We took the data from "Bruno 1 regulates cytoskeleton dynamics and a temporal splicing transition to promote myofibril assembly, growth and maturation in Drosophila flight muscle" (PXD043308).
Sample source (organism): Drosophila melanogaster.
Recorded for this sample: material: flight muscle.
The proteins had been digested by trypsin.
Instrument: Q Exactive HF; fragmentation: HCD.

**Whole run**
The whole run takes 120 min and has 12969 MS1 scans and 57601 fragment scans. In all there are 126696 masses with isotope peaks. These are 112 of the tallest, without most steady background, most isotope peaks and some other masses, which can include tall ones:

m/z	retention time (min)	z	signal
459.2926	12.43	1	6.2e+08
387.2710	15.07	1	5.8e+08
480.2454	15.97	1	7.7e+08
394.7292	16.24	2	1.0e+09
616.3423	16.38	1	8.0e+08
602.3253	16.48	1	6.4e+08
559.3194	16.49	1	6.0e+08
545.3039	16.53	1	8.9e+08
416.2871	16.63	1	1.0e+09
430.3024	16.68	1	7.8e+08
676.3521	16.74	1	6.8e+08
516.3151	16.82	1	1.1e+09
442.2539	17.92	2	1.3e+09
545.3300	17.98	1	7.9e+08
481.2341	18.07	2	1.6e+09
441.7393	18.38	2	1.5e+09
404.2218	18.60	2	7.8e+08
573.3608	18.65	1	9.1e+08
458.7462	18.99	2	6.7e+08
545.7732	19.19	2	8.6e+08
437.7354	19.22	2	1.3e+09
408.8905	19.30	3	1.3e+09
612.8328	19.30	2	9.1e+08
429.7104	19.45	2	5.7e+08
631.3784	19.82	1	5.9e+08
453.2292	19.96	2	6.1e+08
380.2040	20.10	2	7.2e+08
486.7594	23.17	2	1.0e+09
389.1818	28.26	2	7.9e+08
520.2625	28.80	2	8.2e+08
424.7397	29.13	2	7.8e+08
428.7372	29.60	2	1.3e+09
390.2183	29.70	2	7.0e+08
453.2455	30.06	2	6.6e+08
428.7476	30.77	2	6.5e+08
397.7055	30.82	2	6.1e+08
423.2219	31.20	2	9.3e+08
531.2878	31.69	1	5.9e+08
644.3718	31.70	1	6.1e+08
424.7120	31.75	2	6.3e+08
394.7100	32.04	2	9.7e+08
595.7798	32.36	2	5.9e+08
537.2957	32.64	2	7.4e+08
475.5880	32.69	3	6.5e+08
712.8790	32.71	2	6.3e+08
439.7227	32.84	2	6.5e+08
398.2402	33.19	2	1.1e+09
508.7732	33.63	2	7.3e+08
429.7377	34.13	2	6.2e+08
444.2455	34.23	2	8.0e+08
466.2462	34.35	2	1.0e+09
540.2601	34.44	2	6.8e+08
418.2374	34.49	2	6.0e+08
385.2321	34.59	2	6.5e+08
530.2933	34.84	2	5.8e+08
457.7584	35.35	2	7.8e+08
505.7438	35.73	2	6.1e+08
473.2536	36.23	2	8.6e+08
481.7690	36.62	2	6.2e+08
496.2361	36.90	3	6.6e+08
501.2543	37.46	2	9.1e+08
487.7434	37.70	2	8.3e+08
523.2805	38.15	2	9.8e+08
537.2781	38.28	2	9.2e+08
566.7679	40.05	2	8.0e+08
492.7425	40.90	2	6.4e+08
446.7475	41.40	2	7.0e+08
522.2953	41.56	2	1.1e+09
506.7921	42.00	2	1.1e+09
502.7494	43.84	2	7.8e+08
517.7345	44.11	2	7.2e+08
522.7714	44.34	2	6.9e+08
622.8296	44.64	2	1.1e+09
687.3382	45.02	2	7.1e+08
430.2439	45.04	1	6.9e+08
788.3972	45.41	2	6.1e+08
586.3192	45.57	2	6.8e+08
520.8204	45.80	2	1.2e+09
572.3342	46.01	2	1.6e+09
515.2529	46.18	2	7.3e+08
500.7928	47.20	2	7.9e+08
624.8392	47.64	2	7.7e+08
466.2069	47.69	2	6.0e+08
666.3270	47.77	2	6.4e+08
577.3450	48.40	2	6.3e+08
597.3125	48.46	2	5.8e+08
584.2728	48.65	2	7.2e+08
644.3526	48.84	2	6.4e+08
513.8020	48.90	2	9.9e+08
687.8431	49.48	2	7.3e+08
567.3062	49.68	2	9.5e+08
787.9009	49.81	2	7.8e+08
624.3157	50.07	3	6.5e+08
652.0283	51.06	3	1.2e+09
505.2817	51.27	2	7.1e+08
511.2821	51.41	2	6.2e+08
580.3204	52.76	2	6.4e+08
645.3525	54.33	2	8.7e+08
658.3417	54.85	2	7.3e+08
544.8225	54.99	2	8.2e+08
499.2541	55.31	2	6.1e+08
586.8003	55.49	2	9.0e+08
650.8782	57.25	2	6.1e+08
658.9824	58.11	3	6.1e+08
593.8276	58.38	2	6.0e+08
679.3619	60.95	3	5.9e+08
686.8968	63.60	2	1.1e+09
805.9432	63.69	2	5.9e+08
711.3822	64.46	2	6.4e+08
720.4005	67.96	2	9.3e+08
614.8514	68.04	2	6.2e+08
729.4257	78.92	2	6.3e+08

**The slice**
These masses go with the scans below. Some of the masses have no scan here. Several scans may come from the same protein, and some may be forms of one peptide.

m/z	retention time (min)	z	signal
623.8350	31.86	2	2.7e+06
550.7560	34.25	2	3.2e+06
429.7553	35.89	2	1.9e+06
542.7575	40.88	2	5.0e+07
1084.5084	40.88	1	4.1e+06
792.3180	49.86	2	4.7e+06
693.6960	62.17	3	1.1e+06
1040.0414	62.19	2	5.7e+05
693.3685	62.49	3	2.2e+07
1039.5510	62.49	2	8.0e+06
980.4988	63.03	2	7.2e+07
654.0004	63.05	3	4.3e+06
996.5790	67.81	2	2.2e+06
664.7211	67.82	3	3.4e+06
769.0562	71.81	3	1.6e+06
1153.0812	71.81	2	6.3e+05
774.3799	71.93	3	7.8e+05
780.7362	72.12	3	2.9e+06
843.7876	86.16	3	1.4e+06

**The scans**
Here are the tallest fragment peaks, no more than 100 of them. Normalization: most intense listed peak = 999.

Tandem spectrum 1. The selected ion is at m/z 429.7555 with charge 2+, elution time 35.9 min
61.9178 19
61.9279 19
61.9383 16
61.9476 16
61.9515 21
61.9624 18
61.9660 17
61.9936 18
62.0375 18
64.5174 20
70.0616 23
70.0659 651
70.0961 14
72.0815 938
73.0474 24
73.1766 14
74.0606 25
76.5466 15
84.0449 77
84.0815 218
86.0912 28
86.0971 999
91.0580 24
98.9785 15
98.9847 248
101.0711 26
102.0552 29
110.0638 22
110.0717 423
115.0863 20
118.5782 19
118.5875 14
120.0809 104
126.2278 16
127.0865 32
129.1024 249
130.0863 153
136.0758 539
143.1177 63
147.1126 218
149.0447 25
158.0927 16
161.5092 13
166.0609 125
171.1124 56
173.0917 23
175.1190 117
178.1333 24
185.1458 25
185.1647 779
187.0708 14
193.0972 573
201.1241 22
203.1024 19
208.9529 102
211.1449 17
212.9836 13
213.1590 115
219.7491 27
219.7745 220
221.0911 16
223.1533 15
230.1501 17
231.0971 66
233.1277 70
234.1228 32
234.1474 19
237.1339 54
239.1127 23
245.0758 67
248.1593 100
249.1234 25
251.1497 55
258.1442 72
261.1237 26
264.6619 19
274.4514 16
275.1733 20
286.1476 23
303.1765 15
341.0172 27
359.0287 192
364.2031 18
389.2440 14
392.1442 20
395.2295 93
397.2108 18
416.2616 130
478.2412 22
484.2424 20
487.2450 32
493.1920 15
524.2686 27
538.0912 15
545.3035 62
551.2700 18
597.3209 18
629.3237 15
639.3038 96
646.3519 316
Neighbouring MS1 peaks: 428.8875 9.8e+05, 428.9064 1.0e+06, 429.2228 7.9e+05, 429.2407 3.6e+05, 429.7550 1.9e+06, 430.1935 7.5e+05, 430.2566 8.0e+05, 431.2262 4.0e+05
Matched peaks: 175.1190: y1, 303.1765: y2, 416.2616: y3, 545.3035: y4, 646.3519: y5, 213.1590: b2, 158.0927: y1-NH3, 286.1476: y2-NH3, 629.3237: y5-NH3, 185.1647: a2, 72.0815: imm(V), 74.0606: imm(T), 84.0449: imm(E-H2O), 86.0971: imm(L/I), 101.0711: imm(Q), 102.0552: imm(E)
Likeliest peptide: LVTELQR [probable]

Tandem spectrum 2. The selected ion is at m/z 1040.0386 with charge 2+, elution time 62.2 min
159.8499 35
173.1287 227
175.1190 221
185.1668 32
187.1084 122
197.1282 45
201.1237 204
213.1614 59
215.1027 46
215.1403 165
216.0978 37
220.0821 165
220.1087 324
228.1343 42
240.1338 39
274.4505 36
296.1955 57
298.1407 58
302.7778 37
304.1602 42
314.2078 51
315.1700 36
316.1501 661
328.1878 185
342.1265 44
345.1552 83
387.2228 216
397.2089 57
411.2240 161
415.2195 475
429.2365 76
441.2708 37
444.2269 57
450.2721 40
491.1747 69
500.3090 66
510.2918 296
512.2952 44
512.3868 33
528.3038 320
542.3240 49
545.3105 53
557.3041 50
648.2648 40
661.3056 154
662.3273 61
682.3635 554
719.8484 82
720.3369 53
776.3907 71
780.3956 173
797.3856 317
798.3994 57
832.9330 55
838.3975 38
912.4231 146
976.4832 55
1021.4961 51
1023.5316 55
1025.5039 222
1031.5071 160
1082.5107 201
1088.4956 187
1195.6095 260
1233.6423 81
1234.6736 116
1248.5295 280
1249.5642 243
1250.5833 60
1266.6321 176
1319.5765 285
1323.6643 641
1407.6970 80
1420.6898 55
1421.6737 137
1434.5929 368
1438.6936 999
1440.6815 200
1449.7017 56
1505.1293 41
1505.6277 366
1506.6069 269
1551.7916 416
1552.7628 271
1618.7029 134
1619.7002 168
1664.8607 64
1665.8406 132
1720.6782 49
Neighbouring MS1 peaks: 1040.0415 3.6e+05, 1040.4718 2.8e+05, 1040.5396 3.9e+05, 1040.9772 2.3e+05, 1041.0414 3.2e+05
Matched peaks: 175.1190: y1, 304.1602: y2, 545.3105: y4, 682.3635: y5, 797.3856: y6, 912.4231: y7, 1025.5039: y8, 1195.6095: y10, 1266.6321: y11, 1323.6643: y12, 1438.6936: y13, 719.8484: y13++, 1551.7916: y14, 776.3907: y14++, 1664.8607: y15, 832.9330: y15++, 201.1237: b2, 316.1501: b3, 415.2195: b4, 528.3038: b5, 1420.6898: y13-H2O, 1421.6737: y13-NH3, 298.1407: b3-H2O, 397.2089: b4-H2O, 510.2918: b5-H2O, 173.1287: a2, 387.2228: a4, 500.3090: a5, 185.1668: internal VL-CO, 187.1084: internal VD-CO, 213.1614: internal VL, 215.1027: internal VD, 328.1878: internal DVL, 441.2708: internal DVLI
Likeliest peptide: TVDVLIN(+0.98)GAGILDDHQIER [secure]

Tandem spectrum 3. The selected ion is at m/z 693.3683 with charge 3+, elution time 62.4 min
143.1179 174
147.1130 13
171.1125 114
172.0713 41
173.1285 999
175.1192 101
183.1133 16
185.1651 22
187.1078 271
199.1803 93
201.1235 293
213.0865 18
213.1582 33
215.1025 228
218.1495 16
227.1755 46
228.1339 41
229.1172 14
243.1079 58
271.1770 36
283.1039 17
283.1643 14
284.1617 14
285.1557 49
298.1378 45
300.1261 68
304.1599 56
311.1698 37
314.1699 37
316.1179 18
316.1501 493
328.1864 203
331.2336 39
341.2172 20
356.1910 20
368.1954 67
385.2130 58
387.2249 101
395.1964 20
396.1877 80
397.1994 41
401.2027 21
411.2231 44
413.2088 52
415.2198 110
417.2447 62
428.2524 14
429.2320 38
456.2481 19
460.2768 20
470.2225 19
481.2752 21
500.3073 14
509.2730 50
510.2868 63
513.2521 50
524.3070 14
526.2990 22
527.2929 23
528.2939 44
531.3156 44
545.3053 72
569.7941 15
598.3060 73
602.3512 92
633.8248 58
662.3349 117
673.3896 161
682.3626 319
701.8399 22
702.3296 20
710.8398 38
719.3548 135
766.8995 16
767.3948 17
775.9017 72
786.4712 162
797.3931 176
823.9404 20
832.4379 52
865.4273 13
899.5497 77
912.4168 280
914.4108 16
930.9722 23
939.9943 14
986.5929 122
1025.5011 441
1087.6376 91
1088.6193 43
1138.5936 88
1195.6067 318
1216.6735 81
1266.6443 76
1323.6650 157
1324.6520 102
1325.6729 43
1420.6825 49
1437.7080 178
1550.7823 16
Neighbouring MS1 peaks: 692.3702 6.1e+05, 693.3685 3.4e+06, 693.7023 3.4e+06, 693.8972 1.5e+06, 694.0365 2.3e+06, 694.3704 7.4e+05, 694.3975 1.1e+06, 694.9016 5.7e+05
Against scan 2, this peptide measures about 0.98 Da lighter. Shared peaks include that scan's y4, y5, y6, y7, y8, y10, y11 and y12. Moved by the same mass, divided by the ion's charge: that scan's y13 to 1437.7080, y13++ to 719.3548, y14 to 1550.7823, y14++ to 775.9017, y15++ to 832.4379.
Matched peaks: 175.1192: y1, 304.1599: y2, 417.2447: y3, 545.3053: y4, 682.3626: y5, 797.3931: y6, 912.4168: y7, 1025.5011: y8, 513.2521: y8++, 1138.5936: y9, 569.7941: y9++, 1195.6067: y10, 598.3060: y10++, 1266.6443: y11, 633.8248: y11++, 1323.6650: y12, 662.3349: y12++, 1437.7080: y13, 719.3548: y13++, 1550.7823: y14, 775.9017: y14++, 832.4379: y15++, 201.1235: b2, 316.1501: b3, 415.2198: b4, 767.3948: b15++, 527.2929: y4-H2O, 1420.6825: y13-NH3, 710.8398: y13-NH3++, 766.8995: y14-H2O++, 930.9722: y17-NH3++, 183.1133: b2-H2O, 298.1378: b3-H2O, 510.2868: b5-H2O, 173.1285: a2, 387.2249: a4, 172.0713: internal NG, 185.1651: internal VL-CO, 187.1078: internal VD-CO, 199.1803: internal LI-CO, 213.1582: internal VL, 215.1025: internal VD, 227.1755: internal LI, 228.1339: internal IN, 229.1172: internal LD, 243.1079: internal NGA, 285.1557: internal ING, 314.1699: internal VDV, 328.1864: internal DVL, 341.2172: internal LIN, 356.1910: internal INGA
Likeliest peptide: TVDVLINGAGILDDHQIER [secure]
Another precursor seems to contribute: AVETSLLAAAELAK, 2+, precursor 693.90. Ions: 147.1130: y1, 171.1125: b2, 218.1495: y2, 331.2336: y3, 401.2027: b4, 460.2768: y4, 531.3156: y5, 602.3512: y6, 673.3896: y7, 786.4712: y8, 899.5497: y9, 986.5929: y10, 1087.6376: y11, 1216.6735: y12

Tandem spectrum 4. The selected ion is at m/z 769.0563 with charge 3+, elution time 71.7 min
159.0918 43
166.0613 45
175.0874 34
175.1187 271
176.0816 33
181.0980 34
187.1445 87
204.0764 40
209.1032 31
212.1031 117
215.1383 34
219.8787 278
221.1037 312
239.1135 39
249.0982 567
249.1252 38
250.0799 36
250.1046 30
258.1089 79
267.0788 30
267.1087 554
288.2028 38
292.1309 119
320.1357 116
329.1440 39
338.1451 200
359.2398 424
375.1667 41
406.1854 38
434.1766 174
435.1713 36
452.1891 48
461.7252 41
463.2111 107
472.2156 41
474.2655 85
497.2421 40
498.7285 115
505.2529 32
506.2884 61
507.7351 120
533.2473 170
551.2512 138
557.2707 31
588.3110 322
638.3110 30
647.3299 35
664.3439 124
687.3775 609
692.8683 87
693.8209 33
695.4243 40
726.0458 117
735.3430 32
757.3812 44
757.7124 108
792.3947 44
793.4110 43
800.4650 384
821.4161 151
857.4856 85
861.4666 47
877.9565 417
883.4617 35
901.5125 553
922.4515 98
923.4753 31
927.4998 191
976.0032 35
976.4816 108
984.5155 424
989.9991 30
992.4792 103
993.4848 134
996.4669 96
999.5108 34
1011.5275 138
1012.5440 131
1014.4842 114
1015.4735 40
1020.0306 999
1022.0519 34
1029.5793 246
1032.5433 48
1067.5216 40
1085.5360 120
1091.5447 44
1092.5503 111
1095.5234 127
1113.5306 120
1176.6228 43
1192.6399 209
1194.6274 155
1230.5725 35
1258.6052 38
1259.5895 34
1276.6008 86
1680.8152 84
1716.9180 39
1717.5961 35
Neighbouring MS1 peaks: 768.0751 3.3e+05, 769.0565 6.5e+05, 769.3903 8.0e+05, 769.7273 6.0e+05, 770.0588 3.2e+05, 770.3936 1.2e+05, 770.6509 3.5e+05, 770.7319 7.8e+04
Matched peaks: 175.1187: y1, 288.2028: y2, 359.2398: y3, 474.2655: y4, 588.3110: y5, 687.3775: y6, 800.4650: y7, 901.5125: y8, 1029.5793: y9, 1192.6399: y10, 757.3812: y13++, 821.4161: y14++, 877.9565: y15++, 927.4998: y16++, 984.5155: y17++, 1020.0306: y18++, 726.0458: y19+++, 267.1087: b2, 338.1451: b3, 452.1891: b4, 551.2512: b5, 664.3439: b6, 792.3947: b7, 472.2156: b8++, 507.7351: b9++, 1113.5306: b10, 557.2707: b10++, 1276.6008: b11, 1012.5440: y9-NH3, 506.2884: y9-H2O++, 976.0032: y17-NH3++, 1011.5275: y18-NH3++, 249.0982: b2-H2O, 320.1357: b3-H2O, 434.1766: b4-H2O, 533.2473: b5-H2O, 463.2111: b8-H2O++, 996.4669: b9-H2O, 498.7285: b9-H2O++, 1095.5234: b10-H2O, 693.8209: b12-H2O++, 239.1135: a2, 1085.5360: a10, 187.1445: internal TI-CO, 209.1032: internal HA, 215.1383: internal TI, 292.1309: internal YQ, 329.1440: internal VND
Likeliest peptide: EHANVIQEAVYQTIVNDAIR with a sodium ion in place of a proton (+21.982 Da) (unlocalised) [probable]

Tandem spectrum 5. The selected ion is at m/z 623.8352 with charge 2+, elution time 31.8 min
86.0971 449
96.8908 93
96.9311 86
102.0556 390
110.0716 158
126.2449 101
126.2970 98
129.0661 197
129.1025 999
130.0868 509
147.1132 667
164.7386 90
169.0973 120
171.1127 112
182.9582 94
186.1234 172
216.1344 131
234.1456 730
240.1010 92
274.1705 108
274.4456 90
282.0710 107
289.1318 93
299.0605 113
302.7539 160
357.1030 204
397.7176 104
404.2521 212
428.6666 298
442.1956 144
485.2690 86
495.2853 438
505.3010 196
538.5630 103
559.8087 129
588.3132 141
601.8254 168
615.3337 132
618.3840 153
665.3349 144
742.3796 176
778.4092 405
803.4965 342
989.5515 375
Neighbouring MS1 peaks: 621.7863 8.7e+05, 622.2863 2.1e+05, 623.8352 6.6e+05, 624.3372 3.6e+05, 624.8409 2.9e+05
Matched peaks: 147.1132: y1, 234.1456: y2, 404.2521: y4, 505.3010: y5, 618.3840: y6, 803.4965: y7, 495.2853: y9++, 559.8087: y10++, 588.3132: y11++, 129.0661: b2, 742.3796: b7, 129.1025: y1-H2O, 130.0868: y1-NH3, 216.1344: y2-H2O, 240.1010: b3-H2O, 171.1127: internal GL, 86.0971: imm(L/I), 102.0556: imm(E)
Likeliest peptide: AGEGEK(+57.02)LTGLSK [favoured]

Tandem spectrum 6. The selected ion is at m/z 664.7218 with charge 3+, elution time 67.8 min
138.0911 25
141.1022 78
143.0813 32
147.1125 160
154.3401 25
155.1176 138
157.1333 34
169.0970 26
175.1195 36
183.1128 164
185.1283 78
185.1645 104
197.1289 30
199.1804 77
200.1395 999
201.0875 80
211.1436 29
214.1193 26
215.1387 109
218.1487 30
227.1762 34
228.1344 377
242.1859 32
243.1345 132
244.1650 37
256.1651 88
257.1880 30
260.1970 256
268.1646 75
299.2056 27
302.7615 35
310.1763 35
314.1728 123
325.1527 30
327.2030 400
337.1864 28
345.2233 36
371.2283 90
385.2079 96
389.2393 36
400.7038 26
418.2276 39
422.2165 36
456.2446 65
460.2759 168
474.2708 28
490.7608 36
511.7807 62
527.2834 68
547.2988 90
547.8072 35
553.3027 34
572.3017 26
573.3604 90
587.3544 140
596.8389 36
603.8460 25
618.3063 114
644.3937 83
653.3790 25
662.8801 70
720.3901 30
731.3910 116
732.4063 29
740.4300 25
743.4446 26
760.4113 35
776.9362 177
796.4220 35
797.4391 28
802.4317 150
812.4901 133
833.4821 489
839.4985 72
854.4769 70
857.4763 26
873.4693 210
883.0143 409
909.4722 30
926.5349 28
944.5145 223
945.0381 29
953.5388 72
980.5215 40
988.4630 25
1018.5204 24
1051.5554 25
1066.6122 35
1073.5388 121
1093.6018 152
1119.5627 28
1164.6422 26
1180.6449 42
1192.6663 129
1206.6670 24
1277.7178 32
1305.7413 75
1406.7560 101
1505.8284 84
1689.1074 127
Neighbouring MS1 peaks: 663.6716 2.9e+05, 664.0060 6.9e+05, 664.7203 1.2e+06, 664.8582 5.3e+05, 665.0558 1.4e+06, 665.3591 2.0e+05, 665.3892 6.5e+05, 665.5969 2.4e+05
Matched peaks: 147.1125: y1, 260.1970: y2, 389.2393: y3, 460.2759: y4, 573.3604: y5, 644.3937: y6, 812.4901: y8, 926.5349: y9, 662.8801: y12++, 720.3901: y13++, 776.9362: y14++, 833.4821: y15++, 883.0143: y16++, 228.1344: b2, 327.2030: b3, 1066.6122: b9, 1277.7178: b11, 242.1859: y2-H2O, 371.2283: y3-H2O, 310.1763: b3-NH3, 200.1395: a2, 299.2056: a3, 141.1022: internal PA-CO, 143.0813: internal AA, 157.1333: internal AI-CO, 169.0970: internal PA, 185.1283: internal AI, 199.1804: internal IL-CO, 201.0875: internal AE, 215.1387: internal IE-CO, 227.1762: internal IL, 243.1345: internal IE, 256.1651: internal AAI, 314.1728: internal IAE, 385.2079: internal AIAE
Likeliest peptide: NLVILDRIENPAAIAELK [secure]

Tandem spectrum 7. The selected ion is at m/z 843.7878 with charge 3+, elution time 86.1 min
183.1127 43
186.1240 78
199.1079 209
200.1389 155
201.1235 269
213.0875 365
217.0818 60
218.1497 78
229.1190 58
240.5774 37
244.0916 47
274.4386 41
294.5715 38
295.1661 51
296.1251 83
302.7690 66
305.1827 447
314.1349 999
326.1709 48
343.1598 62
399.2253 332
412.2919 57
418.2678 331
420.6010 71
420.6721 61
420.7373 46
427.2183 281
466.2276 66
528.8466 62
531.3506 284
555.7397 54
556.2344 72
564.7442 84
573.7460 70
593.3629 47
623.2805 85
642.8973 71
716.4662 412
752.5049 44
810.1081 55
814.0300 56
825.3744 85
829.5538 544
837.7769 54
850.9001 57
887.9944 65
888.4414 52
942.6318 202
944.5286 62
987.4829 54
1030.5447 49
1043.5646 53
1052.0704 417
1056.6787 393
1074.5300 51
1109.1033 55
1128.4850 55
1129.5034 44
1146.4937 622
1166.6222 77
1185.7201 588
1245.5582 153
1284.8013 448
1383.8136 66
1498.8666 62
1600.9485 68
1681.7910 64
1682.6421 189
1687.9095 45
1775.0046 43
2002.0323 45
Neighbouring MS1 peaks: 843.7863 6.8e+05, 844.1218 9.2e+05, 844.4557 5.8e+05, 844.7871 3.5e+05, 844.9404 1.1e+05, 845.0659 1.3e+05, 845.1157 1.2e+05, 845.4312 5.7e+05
Matched peaks: 218.1497: y2, 305.1827: y3, 418.2678: y4, 531.3506: y5, 716.4662: y6, 829.5538: y7, 942.6318: y8, 1056.6787: y9, 528.8466: y9++, 1185.7201: y10, 593.3629: y10++, 1284.8013: y11, 642.8973: y11++, 944.5286: y17++, 1052.0704: y20++, 810.1081: y23+++, 199.1079: b2, 314.1349: b3, 427.2183: b4, 1146.4937: b12, 1245.5582: b13, 200.1389: y2-H2O, 201.1235: y2-NH3, 1043.5646: y20-NH3++, 296.1251: b3-H2O, 466.2276: b5-H2O, 825.3744: b9-H2O, 1128.4850: b12-H2O, 399.2253: a4, 837.7769: precursor-H2O+++, 213.0875: internal PD, 217.0818: internal TD, 229.1190: internal DI, 244.0916: internal EN, 326.1709: internal PDI, 343.1598: internal VEN, 412.2919: internal ILK(+57.02)
Likeliest peptide: TPDIGGTNSSTDVVENILK(+57.02)ILSAK [probable]

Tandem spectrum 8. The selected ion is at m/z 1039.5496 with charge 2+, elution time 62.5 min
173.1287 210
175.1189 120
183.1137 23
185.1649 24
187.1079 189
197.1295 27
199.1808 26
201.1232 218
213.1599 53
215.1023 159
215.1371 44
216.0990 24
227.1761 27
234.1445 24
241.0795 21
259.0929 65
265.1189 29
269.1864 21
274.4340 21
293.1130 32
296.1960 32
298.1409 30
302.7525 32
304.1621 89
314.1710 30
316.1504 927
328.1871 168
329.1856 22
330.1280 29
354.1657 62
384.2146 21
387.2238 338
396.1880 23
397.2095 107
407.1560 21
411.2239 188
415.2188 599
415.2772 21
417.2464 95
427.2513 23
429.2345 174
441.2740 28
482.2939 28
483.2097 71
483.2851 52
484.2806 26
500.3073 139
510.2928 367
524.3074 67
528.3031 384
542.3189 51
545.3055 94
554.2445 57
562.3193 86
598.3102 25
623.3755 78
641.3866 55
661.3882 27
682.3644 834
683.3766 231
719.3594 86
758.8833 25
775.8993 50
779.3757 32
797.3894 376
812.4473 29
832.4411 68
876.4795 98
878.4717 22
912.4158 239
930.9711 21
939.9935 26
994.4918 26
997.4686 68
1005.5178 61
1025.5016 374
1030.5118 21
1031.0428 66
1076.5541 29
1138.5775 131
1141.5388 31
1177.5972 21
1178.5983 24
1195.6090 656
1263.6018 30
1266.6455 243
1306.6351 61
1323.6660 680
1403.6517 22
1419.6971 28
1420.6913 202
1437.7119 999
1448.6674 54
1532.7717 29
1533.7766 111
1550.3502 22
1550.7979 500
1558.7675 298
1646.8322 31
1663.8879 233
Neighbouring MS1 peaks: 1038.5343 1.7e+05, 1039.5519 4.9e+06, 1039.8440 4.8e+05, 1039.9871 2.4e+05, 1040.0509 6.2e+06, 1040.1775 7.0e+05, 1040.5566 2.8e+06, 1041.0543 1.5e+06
Same neutral mass as scan 3, at another charge and at about the same time. Recurring here: scan 3's y10++, y11, y12, y13, y13++, y14, y14++ and y15++.
Matched peaks: 175.1189: y1, 304.1621: y2, 417.2464: y3, 545.3055: y4, 682.3644: y5, 797.3894: y6, 912.4158: y7, 1025.5016: y8, 1138.5775: y9, 1195.6090: y10, 598.3102: y10++, 1266.6455: y11, 1323.6660: y12, 1437.7119: y13, 719.3594: y13++, 1550.7979: y14, 775.8993: y14++, 1663.8879: y15, 832.4411: y15++, 201.1232: b2, 316.1504: b3, 415.2188: b4, 528.3031: b5, 641.3866: b6, 812.4473: b8, 779.3757: y6-H2O, 1177.5972: y10-H2O, 1306.6351: y12-NH3, 1419.6971: y13-H2O, 1420.6913: y13-NH3, 1532.7717: y14-H2O, 930.9711: y17-NH3++, 183.1137: b2-H2O, 298.1409: b3-H2O, 397.2095: b4-H2O, 510.2928: b5-H2O, 623.3755: b6-H2O, 758.8833: b15-NH3++, 173.1287: a2, 387.2238: a4, 500.3073: a5, 1031.0428: precursor-NH3++, 185.1649: internal VL-CO, 187.1079: internal VD-CO, 199.1808: internal LI-CO, 213.1599: internal VL, 215.1023: internal VD, 227.1761: internal LI, 314.1710: internal VDV, 328.1871: internal DVL, 441.2740: internal DVLI, 1178.5983: y10-H2O isotope
Likeliest peptide: TVDVLINGAGILDDHQIER [secure]

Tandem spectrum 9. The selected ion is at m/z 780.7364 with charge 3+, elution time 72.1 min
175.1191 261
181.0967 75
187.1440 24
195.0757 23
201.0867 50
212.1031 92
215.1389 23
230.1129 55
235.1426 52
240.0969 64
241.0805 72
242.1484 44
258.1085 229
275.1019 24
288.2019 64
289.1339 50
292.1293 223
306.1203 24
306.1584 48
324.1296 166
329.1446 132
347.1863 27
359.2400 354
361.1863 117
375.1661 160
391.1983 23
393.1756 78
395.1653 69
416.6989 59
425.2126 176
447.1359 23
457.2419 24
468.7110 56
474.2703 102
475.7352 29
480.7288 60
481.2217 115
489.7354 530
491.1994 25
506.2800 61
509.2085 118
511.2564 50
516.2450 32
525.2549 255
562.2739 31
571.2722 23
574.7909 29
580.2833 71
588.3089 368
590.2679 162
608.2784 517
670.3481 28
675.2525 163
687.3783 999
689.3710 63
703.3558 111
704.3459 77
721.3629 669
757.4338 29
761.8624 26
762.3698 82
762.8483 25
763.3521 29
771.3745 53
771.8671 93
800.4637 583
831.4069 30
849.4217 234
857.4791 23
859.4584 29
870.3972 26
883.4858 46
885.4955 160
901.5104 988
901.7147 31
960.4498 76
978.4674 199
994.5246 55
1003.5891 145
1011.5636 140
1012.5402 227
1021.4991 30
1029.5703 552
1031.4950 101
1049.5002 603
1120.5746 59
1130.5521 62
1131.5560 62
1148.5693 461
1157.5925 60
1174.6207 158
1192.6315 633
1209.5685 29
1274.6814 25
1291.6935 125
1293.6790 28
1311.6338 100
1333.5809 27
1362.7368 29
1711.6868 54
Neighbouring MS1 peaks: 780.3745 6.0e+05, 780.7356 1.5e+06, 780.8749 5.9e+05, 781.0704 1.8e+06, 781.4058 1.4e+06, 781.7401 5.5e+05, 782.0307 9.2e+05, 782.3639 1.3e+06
Relative to scan 4, the neutral mass is about 35.04 Da heavier. Recurring here: scan 4's y3, y4, y5, y6, y7, y8, y9 and y10. Moved by the same mass, divided by the ion's charge: scan 4's b8++ to 489.7354, b9++ to 525.2549, b10 to 1148.5693, b10++ to 574.7909, b11 to 1311.6338.
Matched peaks: 175.1191: y1, 288.2019: y2, 359.2400: y3, 474.2703: y4, 588.3089: y5, 687.3783: y6, 800.4637: y7, 901.5104: y8, 1029.5703: y9, 1192.6315: y10, 1291.6935: y11, 1362.7368: y12, 324.1296: b2, 395.1653: b3, 509.2085: b4, 608.2784: b5, 721.3629: b6, 361.1863: b6++, 849.4217: b7, 425.2126: b7++, 978.4674: b8, 489.7354: b8++, 1049.5002: b9, 525.2549: b9++, 1148.5693: b10, 574.7909: b10++, 1311.6338: b11, 457.2419: y4-NH3, 670.3481: y6-NH3, 1011.5636: y9-H2O, 1012.5402: y9-NH3, 506.2800: y9-H2O++, 1174.6207: y10-H2O, 1274.6814: y11-NH3, 306.1203: b2-H2O, 491.1994: b4-H2O, 590.2679: b5-H2O, 703.3558: b6-H2O, 831.4069: b7-H2O, 416.6989: b7-NH3++, 960.4498: b8-H2O, 480.7288: b8-H2O++, 481.2217: b8-NH3++, 1031.4950: b9-H2O, 516.2450: b9-H2O++, 1130.5521: b10-H2O, 761.8624: b13-H2O++, 580.2833: a5, 1021.4991: a9, 1120.5746: a10, 187.1440: internal TI-CO, 201.0867: internal EA, 212.1031: internal QT-H2O, 215.1389: internal TI, 230.1129: internal QT, 240.0969: internal QE-H2O, 242.1484: internal IQ, 258.1085: internal QE, 292.1293: internal YQ, 329.1446: internal QEA, 375.1661: internal YQT-H2O, 391.1983: internal VYQ, 393.1756: internal YQT, 1131.5560: b10-H2O isotope
Likeliest peptide: EH(+57.02)ANVIQEAVYQTIVNDAIR [uncertain]; or E(+57.02)HANVIQEAVYQTIVNDAIR [outside chance]

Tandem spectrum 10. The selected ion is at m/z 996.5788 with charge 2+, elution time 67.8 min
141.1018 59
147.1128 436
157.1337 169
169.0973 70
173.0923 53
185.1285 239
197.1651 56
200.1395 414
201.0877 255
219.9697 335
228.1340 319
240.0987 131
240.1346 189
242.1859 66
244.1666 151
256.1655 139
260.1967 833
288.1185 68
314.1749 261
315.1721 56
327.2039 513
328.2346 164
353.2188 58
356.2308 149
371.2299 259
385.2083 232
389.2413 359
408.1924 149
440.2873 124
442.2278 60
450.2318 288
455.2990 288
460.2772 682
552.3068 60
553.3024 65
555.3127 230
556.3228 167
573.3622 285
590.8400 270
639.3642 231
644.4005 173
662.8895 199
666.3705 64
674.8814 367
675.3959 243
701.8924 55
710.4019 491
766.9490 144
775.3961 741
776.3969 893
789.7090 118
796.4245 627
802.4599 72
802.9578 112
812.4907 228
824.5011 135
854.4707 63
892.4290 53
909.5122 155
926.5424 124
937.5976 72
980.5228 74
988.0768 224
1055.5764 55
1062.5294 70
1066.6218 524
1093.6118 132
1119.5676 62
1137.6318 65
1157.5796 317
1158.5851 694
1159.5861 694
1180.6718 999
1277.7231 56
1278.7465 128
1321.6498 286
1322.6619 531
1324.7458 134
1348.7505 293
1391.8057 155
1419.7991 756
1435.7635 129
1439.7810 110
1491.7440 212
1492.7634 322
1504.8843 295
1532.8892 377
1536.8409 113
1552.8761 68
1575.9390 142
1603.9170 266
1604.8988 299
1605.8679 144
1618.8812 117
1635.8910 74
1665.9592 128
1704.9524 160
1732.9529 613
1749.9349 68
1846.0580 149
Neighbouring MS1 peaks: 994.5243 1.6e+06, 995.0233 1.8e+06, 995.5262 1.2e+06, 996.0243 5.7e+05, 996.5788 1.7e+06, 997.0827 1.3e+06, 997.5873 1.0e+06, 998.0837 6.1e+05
The same neutral mass as scan 6, in a different charge state and at about the same time. Recurring here: scan 6's y2, y3, y4, y5, y6, y8, y9 and y12++.
Matched peaks: 147.1128: y1, 260.1967: y2, 389.2413: y3, 460.2772: y4, 573.3622: y5, 644.4005: y6, 812.4907: y8, 926.5424: y9, 1055.5764: y10, 1324.7458: y12, 662.8895: y12++, 1439.7810: y13, 1552.8761: y14, 1665.9592: y15, 228.1340: b2, 327.2039: b3, 440.2873: b4, 824.5011: b7, 937.5976: b8, 1066.6218: b9, 1180.6718: b10, 590.8400: b10++, 1277.7231: b11, 639.3642: b11++, 1348.7505: b12, 674.8814: b12++, 1419.7991: b13, 710.4019: b13++, 1532.8892: b14, 766.9490: b14++, 1603.9170: b15, 802.4599: b15++, 1732.9529: b16, 1846.0580: b17, 242.1859: y2-H2O, 371.2299: y3-H2O, 909.5122: y9-NH3, 666.3705: b12-NH3++, 701.8924: b13-NH3++, 200.1395: a2, 1391.8057: a13, 1504.8843: a14, 988.0768: precursor-NH3++, 141.1018: internal PA-CO, 157.1337: internal AI-CO, 169.0973: internal PA, 173.0923: internal AE-CO, 185.1285: internal AI, 201.0877: internal AE, 240.1346: internal PAA, 256.1655: internal AAI, 353.2188: internal PAAI, 385.2083: internal AIAE, 553.3024: internal PAAIAE, 802.9578: b15++ isotope
Likeliest peptide: NLVILDRIENPAAIAELK [secure]

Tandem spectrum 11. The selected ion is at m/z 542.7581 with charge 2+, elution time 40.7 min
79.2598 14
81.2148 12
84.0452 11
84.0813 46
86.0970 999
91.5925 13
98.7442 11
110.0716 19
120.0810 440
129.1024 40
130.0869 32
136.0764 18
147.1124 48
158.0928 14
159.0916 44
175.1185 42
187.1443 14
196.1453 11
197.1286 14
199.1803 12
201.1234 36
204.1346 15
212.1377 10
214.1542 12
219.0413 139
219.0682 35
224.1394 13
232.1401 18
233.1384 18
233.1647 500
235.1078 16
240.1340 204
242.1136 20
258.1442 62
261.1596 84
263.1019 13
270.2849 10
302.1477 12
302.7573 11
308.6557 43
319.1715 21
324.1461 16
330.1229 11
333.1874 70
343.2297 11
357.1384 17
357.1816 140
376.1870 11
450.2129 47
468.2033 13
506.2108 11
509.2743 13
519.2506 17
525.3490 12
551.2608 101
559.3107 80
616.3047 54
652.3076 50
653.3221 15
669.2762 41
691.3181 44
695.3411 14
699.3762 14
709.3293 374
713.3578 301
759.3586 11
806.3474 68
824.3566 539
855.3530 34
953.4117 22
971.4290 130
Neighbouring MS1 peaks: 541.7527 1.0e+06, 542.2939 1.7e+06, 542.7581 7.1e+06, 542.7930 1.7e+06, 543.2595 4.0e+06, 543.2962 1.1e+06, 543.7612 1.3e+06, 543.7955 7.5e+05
Matched peaks: 175.1185: y1, 232.1401: y2, 319.1715: y3, 450.2129: y4, 551.2608: y5, 652.3076: y6, 709.3293: y7, 824.3566: y8, 971.4290: y9, 261.1596: b2, 376.1870: b3, 158.0928: y1-NH3, 302.1477: y3-NH3, 691.3181: y7-H2O, 806.3474: y8-H2O, 953.4117: y9-H2O, 233.1647: a2, 235.1078: internal FN(+0.98)-CO, 263.1019: internal FN(+0.98), 86.0970: imm(L/I), 120.0810: imm(F)
Likeliest peptide: IFN(+0.98)GTTMSGR [secure]

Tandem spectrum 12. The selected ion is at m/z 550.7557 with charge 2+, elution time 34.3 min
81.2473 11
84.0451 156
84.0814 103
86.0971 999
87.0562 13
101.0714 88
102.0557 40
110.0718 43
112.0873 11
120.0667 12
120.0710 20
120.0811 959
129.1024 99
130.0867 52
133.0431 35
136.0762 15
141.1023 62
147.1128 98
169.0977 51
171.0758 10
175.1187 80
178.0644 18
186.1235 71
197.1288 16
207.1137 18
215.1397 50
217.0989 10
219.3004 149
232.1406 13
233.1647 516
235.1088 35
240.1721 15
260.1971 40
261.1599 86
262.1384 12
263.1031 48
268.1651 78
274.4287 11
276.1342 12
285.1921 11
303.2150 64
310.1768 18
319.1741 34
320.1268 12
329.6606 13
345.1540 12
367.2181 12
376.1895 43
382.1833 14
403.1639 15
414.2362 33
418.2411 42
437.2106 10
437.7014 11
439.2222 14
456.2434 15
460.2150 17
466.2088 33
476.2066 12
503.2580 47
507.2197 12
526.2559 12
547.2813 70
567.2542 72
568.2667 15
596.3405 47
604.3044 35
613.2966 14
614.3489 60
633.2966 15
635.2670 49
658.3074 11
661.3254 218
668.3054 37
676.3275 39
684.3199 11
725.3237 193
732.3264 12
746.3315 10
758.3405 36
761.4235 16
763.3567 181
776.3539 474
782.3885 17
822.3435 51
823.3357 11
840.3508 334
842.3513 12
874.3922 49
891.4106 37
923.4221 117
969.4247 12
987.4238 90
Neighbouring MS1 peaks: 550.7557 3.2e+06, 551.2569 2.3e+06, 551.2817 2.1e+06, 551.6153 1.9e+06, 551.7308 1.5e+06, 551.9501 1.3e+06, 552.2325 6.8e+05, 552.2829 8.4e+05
Compared with scan 11, the neutral mass is about 16.00 Da heavier. The peaks in common include scan 11's b2, b3, y1, y2 and y3. Shifted by that mass: that scan's y4 to 466.2088, y5 to 567.2542, y6 to 668.3054, y7 to 725.3237, y8 to 840.3508.
Matched peaks: 175.1187: y1, 232.1406: y2, 319.1741: y3, 466.2088: y4, 567.2542: y5, 668.3054: y6, 725.3237: y7, 840.3508: y8, 987.4238: y9, 261.1599: b2, 376.1895: b3, 503.2580: y5-CH4SO, 604.3044: y6-CH4SO, 661.3254: y7-CH4SO, 776.3539: y8-CH4SO, 822.3435: y8-H2O, 823.3357: y8-NH3, 923.4221: y9-CH4SO, 233.1647: a2, 235.1088: internal FN(+0.98)-CO, 263.1031: internal FN(+0.98), 320.1268: internal FN(+0.98)G, 86.0971: imm(L/I), 112.0873: imm(R-NH3), 120.0811: imm(F)
Likeliest peptide: IFN(+0.98)GTTM(+15.99)SGR [secure]

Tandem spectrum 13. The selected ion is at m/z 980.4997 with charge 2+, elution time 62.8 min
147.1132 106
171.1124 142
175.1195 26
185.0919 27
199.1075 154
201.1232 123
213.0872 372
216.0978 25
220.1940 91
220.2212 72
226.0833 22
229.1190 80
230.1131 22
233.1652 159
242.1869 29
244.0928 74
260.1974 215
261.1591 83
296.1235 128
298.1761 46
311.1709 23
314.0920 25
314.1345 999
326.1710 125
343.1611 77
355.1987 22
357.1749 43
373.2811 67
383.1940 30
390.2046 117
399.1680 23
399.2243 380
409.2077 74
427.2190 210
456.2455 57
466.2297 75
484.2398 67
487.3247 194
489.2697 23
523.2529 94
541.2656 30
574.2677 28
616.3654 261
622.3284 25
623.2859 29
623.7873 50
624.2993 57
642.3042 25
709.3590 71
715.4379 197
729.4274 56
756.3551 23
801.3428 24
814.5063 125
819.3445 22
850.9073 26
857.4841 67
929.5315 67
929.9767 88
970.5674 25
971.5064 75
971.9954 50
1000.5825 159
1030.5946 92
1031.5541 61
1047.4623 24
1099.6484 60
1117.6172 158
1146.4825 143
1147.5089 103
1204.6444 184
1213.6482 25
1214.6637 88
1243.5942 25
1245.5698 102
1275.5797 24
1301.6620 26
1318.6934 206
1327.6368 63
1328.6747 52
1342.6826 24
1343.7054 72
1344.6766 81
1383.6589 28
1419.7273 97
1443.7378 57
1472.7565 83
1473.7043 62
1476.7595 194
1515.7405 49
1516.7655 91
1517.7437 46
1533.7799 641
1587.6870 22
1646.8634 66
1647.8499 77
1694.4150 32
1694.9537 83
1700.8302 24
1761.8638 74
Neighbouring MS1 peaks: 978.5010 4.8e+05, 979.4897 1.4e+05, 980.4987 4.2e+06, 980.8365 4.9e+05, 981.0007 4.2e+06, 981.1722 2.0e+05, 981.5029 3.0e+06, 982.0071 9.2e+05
Against scan 7, the neutral mass is about 569.36 Da lighter. Shared peaks include that scan's b2, b3, b4, b12 and b13. Shifted by that mass: that scan's y6 to 147.1132 (y1 here), y7 to 260.1974 (y2 here), y8 to 373.2811 (y3 here), y9 to 487.3247 (y4 here), y10 to 616.3654 (y5 here).
Matched peaks: 147.1132: y1, 260.1974: y2, 373.2811: y3, 487.3247: y4, 616.3654: y5, 715.4379: y6, 814.5063: y7, 929.5315: y8, 1030.5946: y9, 1117.6172: y10, 1204.6444: y11, 1318.6934: y12, 1419.7273: y13, 1476.7595: y14, 1533.7799: y15, 1646.8634: y16, 1761.8638: y17, 929.9767: y18++, 199.1075: b2, 314.1345: b3, 427.2190: b4, 484.2398: b5, 541.2656: b6, 642.3042: b7, 756.3551: b8, 1146.4825: b12, 1245.5698: b13, 242.1869: y2-H2O, 1301.6620: y12-NH3, 1516.7655: y15-NH3, 296.1235: b3-H2O, 409.2077: b4-H2O, 466.2297: b5-H2O, 523.2529: b6-H2O, 624.2993: b7-H2O, 171.1124: a2, 399.2243: a4, 456.2455: a5, 971.5064: precursor-H2O++, 971.9954: precursor-NH3++, 185.0919: internal PD-CO, 201.1232: internal DI-CO, 213.0872: internal PD, 216.0978: internal TN, 226.0833: internal EN-H2O, 229.1190: internal DI, 244.0928: internal EN, 326.1710: internal PDI, 343.1611: internal VEN, 357.1749: internal ENI, 383.1940: internal PDIG
Likeliest peptide: TPDIGGTNSSTDVVENILK [secure]

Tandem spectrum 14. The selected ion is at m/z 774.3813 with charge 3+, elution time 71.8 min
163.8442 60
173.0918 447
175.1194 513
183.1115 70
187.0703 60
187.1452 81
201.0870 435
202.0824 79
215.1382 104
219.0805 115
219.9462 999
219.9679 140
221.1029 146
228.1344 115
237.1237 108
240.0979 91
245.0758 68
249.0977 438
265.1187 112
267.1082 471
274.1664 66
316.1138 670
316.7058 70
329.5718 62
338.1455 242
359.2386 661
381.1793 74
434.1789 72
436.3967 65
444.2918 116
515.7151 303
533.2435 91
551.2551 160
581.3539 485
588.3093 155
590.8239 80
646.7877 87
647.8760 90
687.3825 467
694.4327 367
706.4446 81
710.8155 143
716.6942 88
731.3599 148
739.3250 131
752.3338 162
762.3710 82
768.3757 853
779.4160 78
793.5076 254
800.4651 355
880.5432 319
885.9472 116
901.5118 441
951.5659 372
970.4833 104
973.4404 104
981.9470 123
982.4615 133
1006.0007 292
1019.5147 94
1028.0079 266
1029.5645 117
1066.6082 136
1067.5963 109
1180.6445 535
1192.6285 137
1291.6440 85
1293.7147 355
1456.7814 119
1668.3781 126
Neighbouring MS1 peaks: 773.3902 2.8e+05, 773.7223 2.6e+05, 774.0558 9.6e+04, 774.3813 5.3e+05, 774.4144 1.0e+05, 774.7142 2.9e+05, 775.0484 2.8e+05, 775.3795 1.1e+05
Relative to scan 4, the neutral mass is about 15.97 Da heavier. Shared peaks include that scan's y1, y3, y5, y6, y7, y8, y9 and y10. Shifted by that mass, divided by the ion's charge: scan 4's b9++ to 515.7151, y15++ to 885.9472, y18++ to 1028.0079.
Matched peaks: 175.1194: y1, 359.2386: y3, 588.3093: y5, 687.3825: y6, 800.4651: y7, 901.5118: y8, 1029.5645: y9, 1192.6285: y10, 885.9472: y15++, 1028.0079: y18++, 267.1082: b2, 338.1455: b3, 551.2551: b5, 515.7151: b9++, 646.7877: b11++, 710.8155: b12++, 981.9470: b17++, 1019.5147: y18-NH3++, 249.0977: b2-H2O, 434.1789: b4-H2O, 533.2435: b5-H2O, 752.3338: b13-H2O++, 973.4404: b17-NH3++, 768.3757: precursor-H2O+++, 187.0703: internal DA, 187.1452: internal TI-CO, 215.1382: internal TI
Likeliest peptide: EHANVIQEAVYQTIVNDAIR plus a potassium ion in place of a proton (+37.956 Da), site not determined [probable]

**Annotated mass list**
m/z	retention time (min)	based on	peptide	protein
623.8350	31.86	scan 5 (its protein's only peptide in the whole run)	AGEGEK(+57.02)LTGLSK (uncertain)	Neb-cGP, if the peptide is right (rests on one peptide)
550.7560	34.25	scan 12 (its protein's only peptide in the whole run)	IFN(+0.98)GTTM(+15.99)SGR	Neb-cGP (rests on one peptide)
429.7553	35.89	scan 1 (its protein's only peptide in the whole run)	LVTELQR	ValRS-m (rests on one peptide)
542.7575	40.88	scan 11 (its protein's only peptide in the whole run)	IFN(+0.98)GTTMSGR	Neb-cGP (rests on one peptide)
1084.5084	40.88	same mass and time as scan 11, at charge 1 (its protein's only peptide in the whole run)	IFN(+0.98)GTTMSGR	Neb-cGP (rests on one peptide)
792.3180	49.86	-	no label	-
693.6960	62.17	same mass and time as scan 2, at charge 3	TVDVLIN(+0.98)GAGILDDHQIER	Adh
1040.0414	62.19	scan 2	TVDVLIN(+0.98)GAGILDDHQIER	Adh
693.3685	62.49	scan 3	TVDVLINGAGILDDHQIER	Adh
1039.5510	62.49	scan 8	TVDVLINGAGILDDHQIER	Adh
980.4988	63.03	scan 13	TPDIGGTNSSTDVVENILK	Idh3g
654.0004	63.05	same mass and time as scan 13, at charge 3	TPDIGGTNSSTDVVENILK	Idh3g
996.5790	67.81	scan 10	NLVILDRIENPAAIAELK	Adh
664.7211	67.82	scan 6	NLVILDRIENPAAIAELK	Adh
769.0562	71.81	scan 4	EHANVIQEAVYQTIVNDAIR, carrying a sodium ion in place of a proton (+21.982 Da) at an undetermined site	Idh3g
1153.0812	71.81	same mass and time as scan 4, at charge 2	EHANVIQEAVYQTIVNDAIR with a sodium ion in place of a proton (+21.982 Da) (unlocalised)	Idh3g
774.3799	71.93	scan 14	EHANVIQEAVYQTIVNDAIR plus a potassium ion in place of a proton (+37.956 Da), site not determined	Idh3g
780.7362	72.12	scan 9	EH(+57.02)ANVIQEAVYQTIVNDAIR (uncertain)	Idh3g, if the peptide is right
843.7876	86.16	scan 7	TPDIGGTNSSTDVVENILK(+57.02)ILSAK	Idh3g

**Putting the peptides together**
- Scans 2, 3, 6, 8 and 10: 2 peptides of Alcohol dehydrogenase (Adh, P00334). These scans cover residues 34-51 and 86-104 of its 256 residues.
- Scans 4, 7, 13 and 14: 3 peptides of Isocitrate dehydrogenase (NAD(+)) 3 non-catalytic subunit gamma, isoform A (Idh3g, Q8MT18). These scans cover residues 346-389 of its 402 residues. Scan 9 may belong here too.